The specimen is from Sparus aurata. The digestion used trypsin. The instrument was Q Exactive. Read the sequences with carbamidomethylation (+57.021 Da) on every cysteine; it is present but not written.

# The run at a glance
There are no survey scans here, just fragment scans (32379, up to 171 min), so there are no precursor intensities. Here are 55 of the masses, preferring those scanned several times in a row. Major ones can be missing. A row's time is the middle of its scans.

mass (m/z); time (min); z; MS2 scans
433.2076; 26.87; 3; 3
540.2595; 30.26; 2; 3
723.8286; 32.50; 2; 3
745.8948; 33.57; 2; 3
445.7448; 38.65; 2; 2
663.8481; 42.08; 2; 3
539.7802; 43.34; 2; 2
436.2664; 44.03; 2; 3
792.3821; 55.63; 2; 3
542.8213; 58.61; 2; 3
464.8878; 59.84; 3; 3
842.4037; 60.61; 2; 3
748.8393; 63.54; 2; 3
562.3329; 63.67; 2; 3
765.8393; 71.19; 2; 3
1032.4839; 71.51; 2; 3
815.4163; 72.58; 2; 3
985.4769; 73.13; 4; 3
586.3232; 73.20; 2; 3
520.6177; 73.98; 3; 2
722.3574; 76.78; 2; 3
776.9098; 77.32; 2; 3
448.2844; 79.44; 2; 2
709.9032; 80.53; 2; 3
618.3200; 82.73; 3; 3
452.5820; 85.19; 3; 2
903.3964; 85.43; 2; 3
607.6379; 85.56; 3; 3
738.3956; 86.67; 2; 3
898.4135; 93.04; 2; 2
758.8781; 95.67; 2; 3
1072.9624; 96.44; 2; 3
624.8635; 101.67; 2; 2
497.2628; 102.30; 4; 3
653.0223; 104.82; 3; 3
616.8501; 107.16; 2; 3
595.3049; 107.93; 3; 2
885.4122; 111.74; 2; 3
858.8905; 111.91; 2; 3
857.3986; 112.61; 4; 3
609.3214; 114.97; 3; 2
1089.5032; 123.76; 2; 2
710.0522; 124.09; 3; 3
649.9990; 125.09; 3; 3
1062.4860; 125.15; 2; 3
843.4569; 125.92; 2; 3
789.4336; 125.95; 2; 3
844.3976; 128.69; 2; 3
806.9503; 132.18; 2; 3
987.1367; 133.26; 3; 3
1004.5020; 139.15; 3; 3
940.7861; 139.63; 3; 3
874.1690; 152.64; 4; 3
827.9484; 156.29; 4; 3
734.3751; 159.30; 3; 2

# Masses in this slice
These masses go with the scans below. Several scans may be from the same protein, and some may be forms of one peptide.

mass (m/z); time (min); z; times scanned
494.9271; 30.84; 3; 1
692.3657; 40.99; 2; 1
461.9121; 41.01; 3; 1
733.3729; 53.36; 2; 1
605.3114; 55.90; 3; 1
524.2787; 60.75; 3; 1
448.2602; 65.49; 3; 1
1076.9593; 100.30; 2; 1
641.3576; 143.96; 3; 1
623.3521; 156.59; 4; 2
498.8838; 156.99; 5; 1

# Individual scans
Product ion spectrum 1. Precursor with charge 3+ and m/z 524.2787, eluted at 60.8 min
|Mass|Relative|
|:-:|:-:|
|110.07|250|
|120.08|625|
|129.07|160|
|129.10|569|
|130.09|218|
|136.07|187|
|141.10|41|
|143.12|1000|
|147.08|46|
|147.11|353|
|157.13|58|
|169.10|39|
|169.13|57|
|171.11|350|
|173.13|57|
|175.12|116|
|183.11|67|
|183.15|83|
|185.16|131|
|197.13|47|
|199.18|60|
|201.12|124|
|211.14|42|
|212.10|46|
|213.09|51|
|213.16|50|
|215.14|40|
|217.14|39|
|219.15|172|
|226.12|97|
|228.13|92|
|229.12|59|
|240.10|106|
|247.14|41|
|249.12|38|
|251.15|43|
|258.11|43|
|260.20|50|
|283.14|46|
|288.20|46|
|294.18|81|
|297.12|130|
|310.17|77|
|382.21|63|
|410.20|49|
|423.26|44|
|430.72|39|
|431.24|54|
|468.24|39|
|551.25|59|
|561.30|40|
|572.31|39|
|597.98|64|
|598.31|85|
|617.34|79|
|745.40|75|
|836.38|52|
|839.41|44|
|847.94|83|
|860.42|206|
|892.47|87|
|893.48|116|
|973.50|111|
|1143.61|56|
Ions assigned: 147.11: y1 | 310.17: y2 | 423.26: y3 | 617.34: y5 | 745.40: y6 | 860.42: y7 | 430.72: y7++ | 973.50: y8 | 1143.61: y10 | 572.31: y10++ | 171.11: b2 | 598.31: b6 | 129.10: y1-H2O | 130.09: y1-NH3 | 147.08: y2-NH3++ | 410.20: b4-H2O | 143.12: a2 | 201.12: VE-CO internal | 229.12: VE internal | 240.10: EQ-H2O internal | 251.15: HL internal | 258.11: EQ internal | 110.07: immonium H | 136.07: immonium Y
Top candidate: AVEQGLIDQGHLYK
Estimated probability: 99%
Next best: -
From: Envoplakin-like (LOC115575925, A0A671TZM8)

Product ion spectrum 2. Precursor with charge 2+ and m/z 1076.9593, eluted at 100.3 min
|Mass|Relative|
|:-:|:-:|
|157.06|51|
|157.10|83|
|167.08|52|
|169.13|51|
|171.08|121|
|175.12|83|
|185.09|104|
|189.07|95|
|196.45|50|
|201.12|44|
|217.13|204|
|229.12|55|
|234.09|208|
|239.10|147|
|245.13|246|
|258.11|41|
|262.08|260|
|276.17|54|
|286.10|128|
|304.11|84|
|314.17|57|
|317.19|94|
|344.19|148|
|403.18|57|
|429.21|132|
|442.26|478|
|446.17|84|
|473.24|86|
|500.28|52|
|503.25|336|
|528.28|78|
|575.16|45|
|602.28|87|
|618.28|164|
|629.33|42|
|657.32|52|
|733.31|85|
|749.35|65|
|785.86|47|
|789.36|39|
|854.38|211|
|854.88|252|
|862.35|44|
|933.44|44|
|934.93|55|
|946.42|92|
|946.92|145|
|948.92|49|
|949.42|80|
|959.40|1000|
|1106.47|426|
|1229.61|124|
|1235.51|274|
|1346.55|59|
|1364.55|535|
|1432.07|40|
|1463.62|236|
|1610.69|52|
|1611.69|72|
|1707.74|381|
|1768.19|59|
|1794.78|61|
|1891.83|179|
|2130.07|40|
Ions assigned: 175.12: y1 | 317.19: y3 | 503.25: y5 | 618.28: y6 | 733.31: y7 | 862.35: y8 | 959.40: y9 | 1106.47: y10 | 1235.51: y11 | 1364.55: y12 | 1463.62: y13 | 1610.69: y14 | 1707.74: y15 | 854.38: y15++ | 1794.78: y16 | 1891.83: y17 | 946.42: y17++ | 262.08: b2 | 446.17: b4 | 789.36: b7 | 429.21: y4-NH3 | 1346.55: y12-H2O | 234.09: a2 | 157.10: PS-CO internal | 167.08: PS-H2O internal | 185.09: PS internal | 201.12: VE-CO internal | 217.13: PF-CO internal | 229.12: VE internal | 245.13: PF internal | 258.11: GEA internal | 344.19: PFV internal | 473.24: PFVE internal | 528.28: PSPFV internal | 602.28: PFVEE internal | 657.32: PSPFVE internal | 749.35: PFVEEF internal | 854.88: y15++ M+1 | 946.92: y17++ M+1 | 1611.69: y14 M+1
Top candidate: CTPSPFVEEFPEDDGEAAR
Estimated probability: 99%
Next best: -
From: Glutamate--cysteine ligase (GCLC, A0A671YMF6)

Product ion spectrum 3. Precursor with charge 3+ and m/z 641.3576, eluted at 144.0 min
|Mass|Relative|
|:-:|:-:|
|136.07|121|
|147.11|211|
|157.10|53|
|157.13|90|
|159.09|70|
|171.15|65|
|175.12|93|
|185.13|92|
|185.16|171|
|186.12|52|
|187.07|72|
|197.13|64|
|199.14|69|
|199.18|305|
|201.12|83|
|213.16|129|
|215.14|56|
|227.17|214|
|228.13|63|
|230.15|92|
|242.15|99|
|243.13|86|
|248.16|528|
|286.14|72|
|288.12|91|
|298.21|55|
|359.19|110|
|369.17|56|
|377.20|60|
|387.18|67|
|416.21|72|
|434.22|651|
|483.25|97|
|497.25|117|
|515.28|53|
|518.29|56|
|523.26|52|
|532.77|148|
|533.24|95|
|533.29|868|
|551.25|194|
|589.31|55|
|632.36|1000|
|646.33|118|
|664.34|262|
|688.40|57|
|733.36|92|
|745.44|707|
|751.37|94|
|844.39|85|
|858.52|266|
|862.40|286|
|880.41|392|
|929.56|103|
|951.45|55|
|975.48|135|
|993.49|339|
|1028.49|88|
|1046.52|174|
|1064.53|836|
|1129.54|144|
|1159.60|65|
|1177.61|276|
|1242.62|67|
Ions assigned: 147.11: y1 | 248.16: y2 | 377.20: y3 | 434.22: y4 | 533.29: y5 | 632.36: y6 | 745.44: y7 | 858.52: y8 | 929.56: y9 | 187.07: b2 | 551.25: b5 | 664.34: b6 | 751.37: b7 | 880.41: b8 | 993.49: b9 | 497.25: b9++ | 1064.53: b10 | 532.77: b10++ | 1177.61: b11 | 589.31: b11++ | 230.15: y2-H2O | 359.19: y3-H2O | 416.21: y4-H2O | 515.28: y5-H2O | 533.24: b5-H2O | 646.33: b6-H2O | 733.36: b7-H2O | 862.40: b8-H2O | 975.48: b9-H2O | 1046.52: b10-H2O | 1159.60: b11-H2O | 523.26: a5 | 157.10: VG internal | 157.13: LA-CO internal | 171.15: VV-CO internal | 185.13: LA internal | 185.16: LV-CO internal | 199.14: VV internal | 199.18: LL-CO internal | 201.12: IS internal | 213.16: LV internal | 215.14: EL-CO internal | 227.17: LL internal | 228.13: NL internal | 243.13: EL internal | 286.14: VGE internal | 288.12: GET internal | 298.21: LAL internal | 387.18: VGET internal
Top candidate: EGNLHISELALLVVGETK
Estimated probability: 99%
Next best: -
From: Envoplakin-like (LOC115575925, A0A671TZM8)

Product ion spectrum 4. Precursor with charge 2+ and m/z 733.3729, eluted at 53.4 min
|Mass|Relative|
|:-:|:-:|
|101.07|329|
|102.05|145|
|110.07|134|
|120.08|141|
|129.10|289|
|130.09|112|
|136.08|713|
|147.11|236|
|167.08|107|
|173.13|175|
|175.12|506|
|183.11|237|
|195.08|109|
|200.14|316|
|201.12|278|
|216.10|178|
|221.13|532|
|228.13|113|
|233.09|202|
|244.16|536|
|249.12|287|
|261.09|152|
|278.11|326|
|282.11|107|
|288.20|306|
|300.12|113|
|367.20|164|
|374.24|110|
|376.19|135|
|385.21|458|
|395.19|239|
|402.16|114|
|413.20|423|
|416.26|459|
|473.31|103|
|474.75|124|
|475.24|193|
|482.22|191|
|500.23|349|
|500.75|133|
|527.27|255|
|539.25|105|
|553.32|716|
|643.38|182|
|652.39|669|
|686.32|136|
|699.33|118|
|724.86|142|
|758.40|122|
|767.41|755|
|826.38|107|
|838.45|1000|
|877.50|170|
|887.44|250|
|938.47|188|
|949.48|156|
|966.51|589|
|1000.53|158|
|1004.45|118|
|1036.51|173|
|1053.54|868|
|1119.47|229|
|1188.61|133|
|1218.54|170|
Ions assigned: 175.12: y1 | 288.20: y2 | 416.26: y3 | 553.32: y4 | 652.39: y5 | 767.41: y6 | 838.45: y7 | 966.51: y8 | 1053.54: y9 | 527.27: y9++ | 300.12: b3 | 413.20: b4 | 500.23: b5 | 699.33: b7 | 949.48: y8-NH3 | 474.75: y8-H2O++ | 475.24: y8-NH3++ | 1036.51: y9-NH3 | 195.08: b2-H2O | 282.11: b3-H2O | 395.19: b4-H2O | 482.22: b5-H2O | 385.21: a4 | 724.86: precursor-NH3++ | 173.13: SL-CO internal | 183.11: SL-H2O internal | 201.12: SL internal | 216.10: SQ internal | 402.16: SQAD internal | 101.07: immonium Q | 110.07: immonium H
Top candidate: [Gln->pyro-Glu]-QTSLSQADVHQIR
Estimated probability: 99%
Next best: -
From: Envoplakin-like (LOC115575925, A0A671TZM8)

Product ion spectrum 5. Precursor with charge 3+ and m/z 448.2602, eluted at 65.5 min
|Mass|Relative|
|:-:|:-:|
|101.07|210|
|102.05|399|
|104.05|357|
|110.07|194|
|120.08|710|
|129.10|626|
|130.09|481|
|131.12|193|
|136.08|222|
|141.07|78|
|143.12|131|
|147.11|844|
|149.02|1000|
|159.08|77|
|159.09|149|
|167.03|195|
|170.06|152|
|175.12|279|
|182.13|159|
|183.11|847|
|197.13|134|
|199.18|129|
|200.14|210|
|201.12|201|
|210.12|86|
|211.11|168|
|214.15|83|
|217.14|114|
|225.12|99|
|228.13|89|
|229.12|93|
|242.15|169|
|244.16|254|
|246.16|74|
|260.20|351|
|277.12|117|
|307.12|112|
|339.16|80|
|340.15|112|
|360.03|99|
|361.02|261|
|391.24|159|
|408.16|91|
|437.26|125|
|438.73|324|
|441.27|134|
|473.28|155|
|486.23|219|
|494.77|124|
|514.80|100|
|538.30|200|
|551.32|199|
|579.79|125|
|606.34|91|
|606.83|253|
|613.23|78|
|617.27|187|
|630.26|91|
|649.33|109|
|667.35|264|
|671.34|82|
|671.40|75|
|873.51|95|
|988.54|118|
Ions assigned: 147.11: y1 | 260.20: y2 | 873.51: y7 | 437.26: y7++ | 988.54: y8 | 494.77: y8++ | 551.32: y9++ | 242.15: b2 | 129.10: y1-H2O | 130.09: y1-NH3 | 606.34: y10-H2O++ | 606.83: y10-NH3++ | 225.12: b2-NH3 | 214.15: a2 | 101.07: immonium Q | 102.05: immonium E
Top candidate: IQLDSELRQIK
Estimated probability: 98%
Next best: -
From: Envoplakin-like (LOC115575925, A0A671TZM8)

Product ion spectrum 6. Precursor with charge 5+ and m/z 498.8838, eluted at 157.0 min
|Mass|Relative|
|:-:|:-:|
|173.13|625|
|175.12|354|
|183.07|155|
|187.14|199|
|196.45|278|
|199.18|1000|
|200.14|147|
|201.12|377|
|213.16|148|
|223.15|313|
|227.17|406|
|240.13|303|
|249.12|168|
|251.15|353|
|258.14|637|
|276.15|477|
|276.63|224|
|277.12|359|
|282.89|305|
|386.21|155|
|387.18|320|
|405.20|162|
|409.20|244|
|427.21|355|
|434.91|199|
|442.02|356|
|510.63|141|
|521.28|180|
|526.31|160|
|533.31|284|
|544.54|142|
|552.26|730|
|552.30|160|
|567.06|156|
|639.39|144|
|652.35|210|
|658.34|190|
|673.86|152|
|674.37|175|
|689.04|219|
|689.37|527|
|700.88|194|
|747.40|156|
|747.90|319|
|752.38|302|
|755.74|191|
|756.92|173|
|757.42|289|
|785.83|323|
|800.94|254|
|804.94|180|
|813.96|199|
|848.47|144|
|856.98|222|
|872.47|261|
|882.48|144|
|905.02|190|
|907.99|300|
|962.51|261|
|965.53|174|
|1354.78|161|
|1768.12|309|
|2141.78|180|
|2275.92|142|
Ions assigned: 276.15: y2 | 405.20: y3 | 552.26: y4 | 276.63: y4++ | 752.38: y6 | 962.51: y8 | 673.86: y11++ | 747.40: y12++ | 872.47: y14++ | 907.99: y15++ | 689.04: y17+++ | 227.17: b2 | 258.14: y2-H2O | 387.18: y3-H2O | 199.18: a2 | 674.37: y11++ M+1 | 689.37: y17+++ M+1
Top candidate: LLAQHIAHLFIRDPLSIFEEK
Estimated probability: 99%
Next best: -
From: Glutamate--cysteine ligase (GCLC, A0A671YMF6)

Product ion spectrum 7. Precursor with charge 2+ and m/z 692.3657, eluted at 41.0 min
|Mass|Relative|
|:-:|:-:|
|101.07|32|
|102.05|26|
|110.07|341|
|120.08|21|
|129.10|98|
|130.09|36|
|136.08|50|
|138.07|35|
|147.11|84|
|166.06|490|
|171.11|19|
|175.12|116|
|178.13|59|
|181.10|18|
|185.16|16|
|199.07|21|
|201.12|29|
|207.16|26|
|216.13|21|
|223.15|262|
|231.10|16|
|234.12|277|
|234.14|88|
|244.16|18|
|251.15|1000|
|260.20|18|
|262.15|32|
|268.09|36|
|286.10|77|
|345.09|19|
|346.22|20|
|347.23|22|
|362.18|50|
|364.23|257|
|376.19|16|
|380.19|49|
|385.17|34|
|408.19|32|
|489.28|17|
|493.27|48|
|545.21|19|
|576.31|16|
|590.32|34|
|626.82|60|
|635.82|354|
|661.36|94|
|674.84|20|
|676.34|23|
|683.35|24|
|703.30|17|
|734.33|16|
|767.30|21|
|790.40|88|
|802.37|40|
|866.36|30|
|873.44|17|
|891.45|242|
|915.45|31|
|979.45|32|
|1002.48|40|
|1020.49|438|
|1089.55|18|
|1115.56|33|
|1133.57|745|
Ions assigned: 175.12: y1 | 262.15: y2 | 489.28: y4 | 590.32: y5 | 661.36: y6 | 790.40: y7 | 891.45: y8 | 1020.49: y9 | 1133.57: y10 | 635.82: y11++ | 251.15: b2 | 364.23: b3 | 493.27: b4 | 873.44: y8-H2O | 1002.48: y9-H2O | 1115.56: y10-H2O | 626.82: y11-H2O++ | 346.22: b3-H2O | 576.31: b5-H2O | 223.15: a2 | 683.35: precursor-H2O++ | 201.12: IS internal | 231.10: ET internal | 362.18: HLE-H2O internal | 380.19: HLE internal | 102.05: immonium E | 110.07: immonium H
Top candidate: IHLETEATNISR
Estimated probability: 99%
Next best: -
From: Envoplakin-like (LOC115575925, A0A671TZM8)

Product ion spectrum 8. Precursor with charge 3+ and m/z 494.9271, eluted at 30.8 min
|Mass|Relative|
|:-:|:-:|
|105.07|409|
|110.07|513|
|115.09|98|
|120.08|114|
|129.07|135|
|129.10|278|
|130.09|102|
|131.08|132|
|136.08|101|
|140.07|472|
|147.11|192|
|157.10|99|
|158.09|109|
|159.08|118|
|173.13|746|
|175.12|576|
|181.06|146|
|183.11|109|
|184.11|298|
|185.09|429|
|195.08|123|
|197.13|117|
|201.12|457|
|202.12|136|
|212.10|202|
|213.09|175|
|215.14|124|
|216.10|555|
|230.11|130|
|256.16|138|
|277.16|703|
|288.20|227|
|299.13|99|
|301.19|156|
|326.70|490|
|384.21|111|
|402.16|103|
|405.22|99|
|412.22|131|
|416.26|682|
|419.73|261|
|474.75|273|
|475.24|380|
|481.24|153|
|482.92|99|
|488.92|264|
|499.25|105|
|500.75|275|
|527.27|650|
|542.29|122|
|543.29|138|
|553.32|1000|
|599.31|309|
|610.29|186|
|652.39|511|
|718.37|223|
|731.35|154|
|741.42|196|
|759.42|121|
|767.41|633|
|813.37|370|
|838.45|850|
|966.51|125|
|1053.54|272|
Against scan 4, the neutral mass is about 17.03 Da heavier. The peaks in common include scan 4's y3, y4, y5, y6, y7, y8, y9 and y9++.
Ions assigned: 175.12: y1 | 288.20: y2 | 416.26: y3 | 553.32: y4 | 277.16: y4++ | 652.39: y5 | 326.70: y5++ | 767.41: y6 | 384.21: y6++ | 838.45: y7 | 419.73: y7++ | 966.51: y8 | 1053.54: y9 | 527.27: y9++ | 230.11: b2 | 158.09: y1-NH3 | 474.75: y8-H2O++ | 475.24: y8-NH3++ | 212.10: b2-H2O | 213.09: b2-NH3 | 299.13: b3-H2O | 412.22: b4-H2O | 499.25: b5-H2O | 813.37: b8-H2O | 202.12: a2 | 488.92: precursor-H2O+++ | 173.13: SL-CO internal | 183.11: SL-H2O internal | 201.12: SL internal | 216.10: SQ internal | 402.16: SQAD internal | 110.07: immonium H
Top candidate: QTSLSQADVHQIR
Estimated probability: 99%
Next best: -
From: Envoplakin-like (LOC115575925, A0A671TZM8)

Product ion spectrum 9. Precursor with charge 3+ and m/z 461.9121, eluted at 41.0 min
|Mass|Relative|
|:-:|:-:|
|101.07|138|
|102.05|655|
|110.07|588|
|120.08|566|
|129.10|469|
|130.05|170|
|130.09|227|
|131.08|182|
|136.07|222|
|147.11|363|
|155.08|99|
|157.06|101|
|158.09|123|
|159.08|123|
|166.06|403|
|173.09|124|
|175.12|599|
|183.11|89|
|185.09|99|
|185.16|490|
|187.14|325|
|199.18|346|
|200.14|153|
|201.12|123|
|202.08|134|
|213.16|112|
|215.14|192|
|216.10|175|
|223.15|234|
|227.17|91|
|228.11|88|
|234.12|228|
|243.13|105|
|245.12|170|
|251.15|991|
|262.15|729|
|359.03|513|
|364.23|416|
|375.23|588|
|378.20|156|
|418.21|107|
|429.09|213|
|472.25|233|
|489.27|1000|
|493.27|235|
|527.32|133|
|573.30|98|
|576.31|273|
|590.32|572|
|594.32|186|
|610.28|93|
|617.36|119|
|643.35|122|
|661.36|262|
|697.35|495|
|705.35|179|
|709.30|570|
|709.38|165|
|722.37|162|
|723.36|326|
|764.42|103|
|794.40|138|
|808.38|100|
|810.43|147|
Same neutral mass as scan 7, in a different charge state and at about the same time. The peaks in common include scan 7's b2, b3, b4, y1, y2, y4, y5 and y6.
Ions assigned: 175.12: y1 | 262.15: y2 | 375.23: y3 | 489.27: y4 | 590.32: y5 | 661.36: y6 | 251.15: b2 | 364.23: b3 | 493.27: b4 | 594.32: b5 | 723.36: b6 | 794.40: b7 | 158.09: y1-NH3 | 245.12: y2-NH3 | 472.25: y4-NH3 | 573.30: y5-NH3 | 643.35: y6-H2O | 576.31: b5-H2O | 705.35: b6-H2O | 223.15: a2 | 155.08: AT-H2O internal | 173.09: AT internal | 183.11: IS-H2O internal | 201.12: IS internal | 215.14: LE-CO internal | 216.10: TN internal | 243.13: LE internal | 102.05: immonium E | 110.07: immonium H
Top candidate: IHLETEATNISR
Estimated probability: 99%
Next best: -
From: Envoplakin-like (LOC115575925, A0A671TZM8)

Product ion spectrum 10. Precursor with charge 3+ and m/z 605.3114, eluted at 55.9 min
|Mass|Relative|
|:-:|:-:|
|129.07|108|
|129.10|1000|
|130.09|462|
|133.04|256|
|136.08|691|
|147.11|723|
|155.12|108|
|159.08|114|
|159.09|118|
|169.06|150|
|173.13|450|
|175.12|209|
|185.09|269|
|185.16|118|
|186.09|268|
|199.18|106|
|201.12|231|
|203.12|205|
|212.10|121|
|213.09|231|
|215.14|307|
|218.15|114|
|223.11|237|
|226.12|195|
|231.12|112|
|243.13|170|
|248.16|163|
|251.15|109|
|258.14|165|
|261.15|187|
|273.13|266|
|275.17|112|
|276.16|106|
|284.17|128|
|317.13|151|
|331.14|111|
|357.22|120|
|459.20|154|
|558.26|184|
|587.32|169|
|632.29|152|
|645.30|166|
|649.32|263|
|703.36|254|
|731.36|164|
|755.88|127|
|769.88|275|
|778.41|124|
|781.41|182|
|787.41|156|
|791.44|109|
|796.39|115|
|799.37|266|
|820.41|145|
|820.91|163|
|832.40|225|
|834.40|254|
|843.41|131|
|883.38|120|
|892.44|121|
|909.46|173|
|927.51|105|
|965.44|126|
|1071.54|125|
Ions assigned: 147.11: y1 | 276.16: y2 | 357.22: b3 | 649.32: b5 | 796.39: b6 | 769.88: b12++ | 834.40: b13++ | 129.10: y1-H2O | 130.09: y1-NH3 | 258.14: y2-H2O | 632.29: b5-NH3 | 136.08: immonium Y
Top candidate: SRIYEFENTRIEEK
Estimated probability: 90%
Next best: -
From: Envoplakin-like (LOC115575925, A0A671TZM8)

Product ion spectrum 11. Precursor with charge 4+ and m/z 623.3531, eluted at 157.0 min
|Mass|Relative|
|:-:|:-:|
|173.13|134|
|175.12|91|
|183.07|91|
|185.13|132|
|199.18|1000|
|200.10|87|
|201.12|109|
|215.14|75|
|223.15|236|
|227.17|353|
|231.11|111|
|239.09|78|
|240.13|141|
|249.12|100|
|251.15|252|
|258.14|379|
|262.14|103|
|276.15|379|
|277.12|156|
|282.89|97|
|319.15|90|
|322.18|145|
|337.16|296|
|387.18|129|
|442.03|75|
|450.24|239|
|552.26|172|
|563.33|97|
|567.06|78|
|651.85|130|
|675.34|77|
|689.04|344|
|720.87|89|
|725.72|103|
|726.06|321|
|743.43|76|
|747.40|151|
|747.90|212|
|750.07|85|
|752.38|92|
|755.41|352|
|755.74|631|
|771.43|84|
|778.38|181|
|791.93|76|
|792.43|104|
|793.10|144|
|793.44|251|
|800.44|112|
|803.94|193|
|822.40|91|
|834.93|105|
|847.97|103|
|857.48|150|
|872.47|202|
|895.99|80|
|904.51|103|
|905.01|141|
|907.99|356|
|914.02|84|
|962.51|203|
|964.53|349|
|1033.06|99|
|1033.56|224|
Same neutral mass as scan 6, in a different charge state and at about the same time. Recurring here: scan 6's y2, y4, y6, y8, y12++, y14++, y15++ and y17+++.
Ions assigned: 276.15: y2 | 552.26: y4 | 752.38: y6 | 962.51: y8 | 747.40: y12++ | 803.94: y13++ | 872.47: y14++ | 907.99: y15++ | 964.53: y16++ | 1033.06: y17++ | 689.04: y17+++ | 755.41: y19+++ | 793.10: y20+++ | 227.17: b2 | 563.33: b5 | 258.14: y2-H2O | 387.18: y3-H2O | 904.51: b16-H2O++ | 905.01: b16-NH3++ | 199.18: a2 | 173.13: LS-CO internal | 185.13: LA internal | 200.10: AQ internal | 201.12: LS internal | 223.15: HI-CO internal | 249.12: FE-CO internal | 251.15: HI internal | 277.12: FE internal | 322.18: HIA internal | 337.16: AQH internal | 450.24: LAQH internal | 747.90: y12++ M+1 | 755.74: y19+++ M+1 | 793.44: y20+++ M+1 | 1033.56: y17++ M+1
Top candidate: LLAQHIAHLFIRDPLSIFEEK
Estimated probability: 99%
Next best: -
From: Glutamate--cysteine ligase (GCLC, A0A671YMF6)

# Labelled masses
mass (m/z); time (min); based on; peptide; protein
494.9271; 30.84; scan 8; QTSLSQADVHQIR; Envoplakin-like (A0A671TZM8)
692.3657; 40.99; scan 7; IHLETEATNISR; Envoplakin-like (A0A671TZM8)
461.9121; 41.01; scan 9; IHLETEATNISR; Envoplakin-like (A0A671TZM8)
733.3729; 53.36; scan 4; [Gln->pyro-Glu]-QTSLSQADVHQIR; Envoplakin-like (A0A671TZM8)
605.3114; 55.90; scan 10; SRIYEFENTRIEEK; Envoplakin-like (A0A671TZM8)
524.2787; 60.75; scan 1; AVEQGLIDQGHLYK; Envoplakin-like (A0A671TZM8)
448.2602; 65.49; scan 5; IQLDSELRQIK; Envoplakin-like (A0A671TZM8)
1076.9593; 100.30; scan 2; CTPSPFVEEFPEDDGEAAR; GCLC
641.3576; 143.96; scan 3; EGNLHISELALLVVGETK; Envoplakin-like (A0A671TZM8)
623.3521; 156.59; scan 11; LLAQHIAHLFIRDPLSIFEEK; GCLC
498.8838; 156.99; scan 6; LLAQHIAHLFIRDPLSIFEEK; GCLC

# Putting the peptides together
- Scans 1, 3, 4, 5, 7, 8, 9 and 10: 6 peptides of Envoplakin-like (LOC115575925, A0A671TZM8). These scans cover residues 1099-1136, 1160-1171, 1440-1457 and 1555-1568 of its 1709 residues.
- Scans 2, 6 and 11: 2 peptides of Glutamate--cysteine ligase (GCLC, A0A671YMF6). These scans cover residues 212-230 and 367-387 of its 624 residues.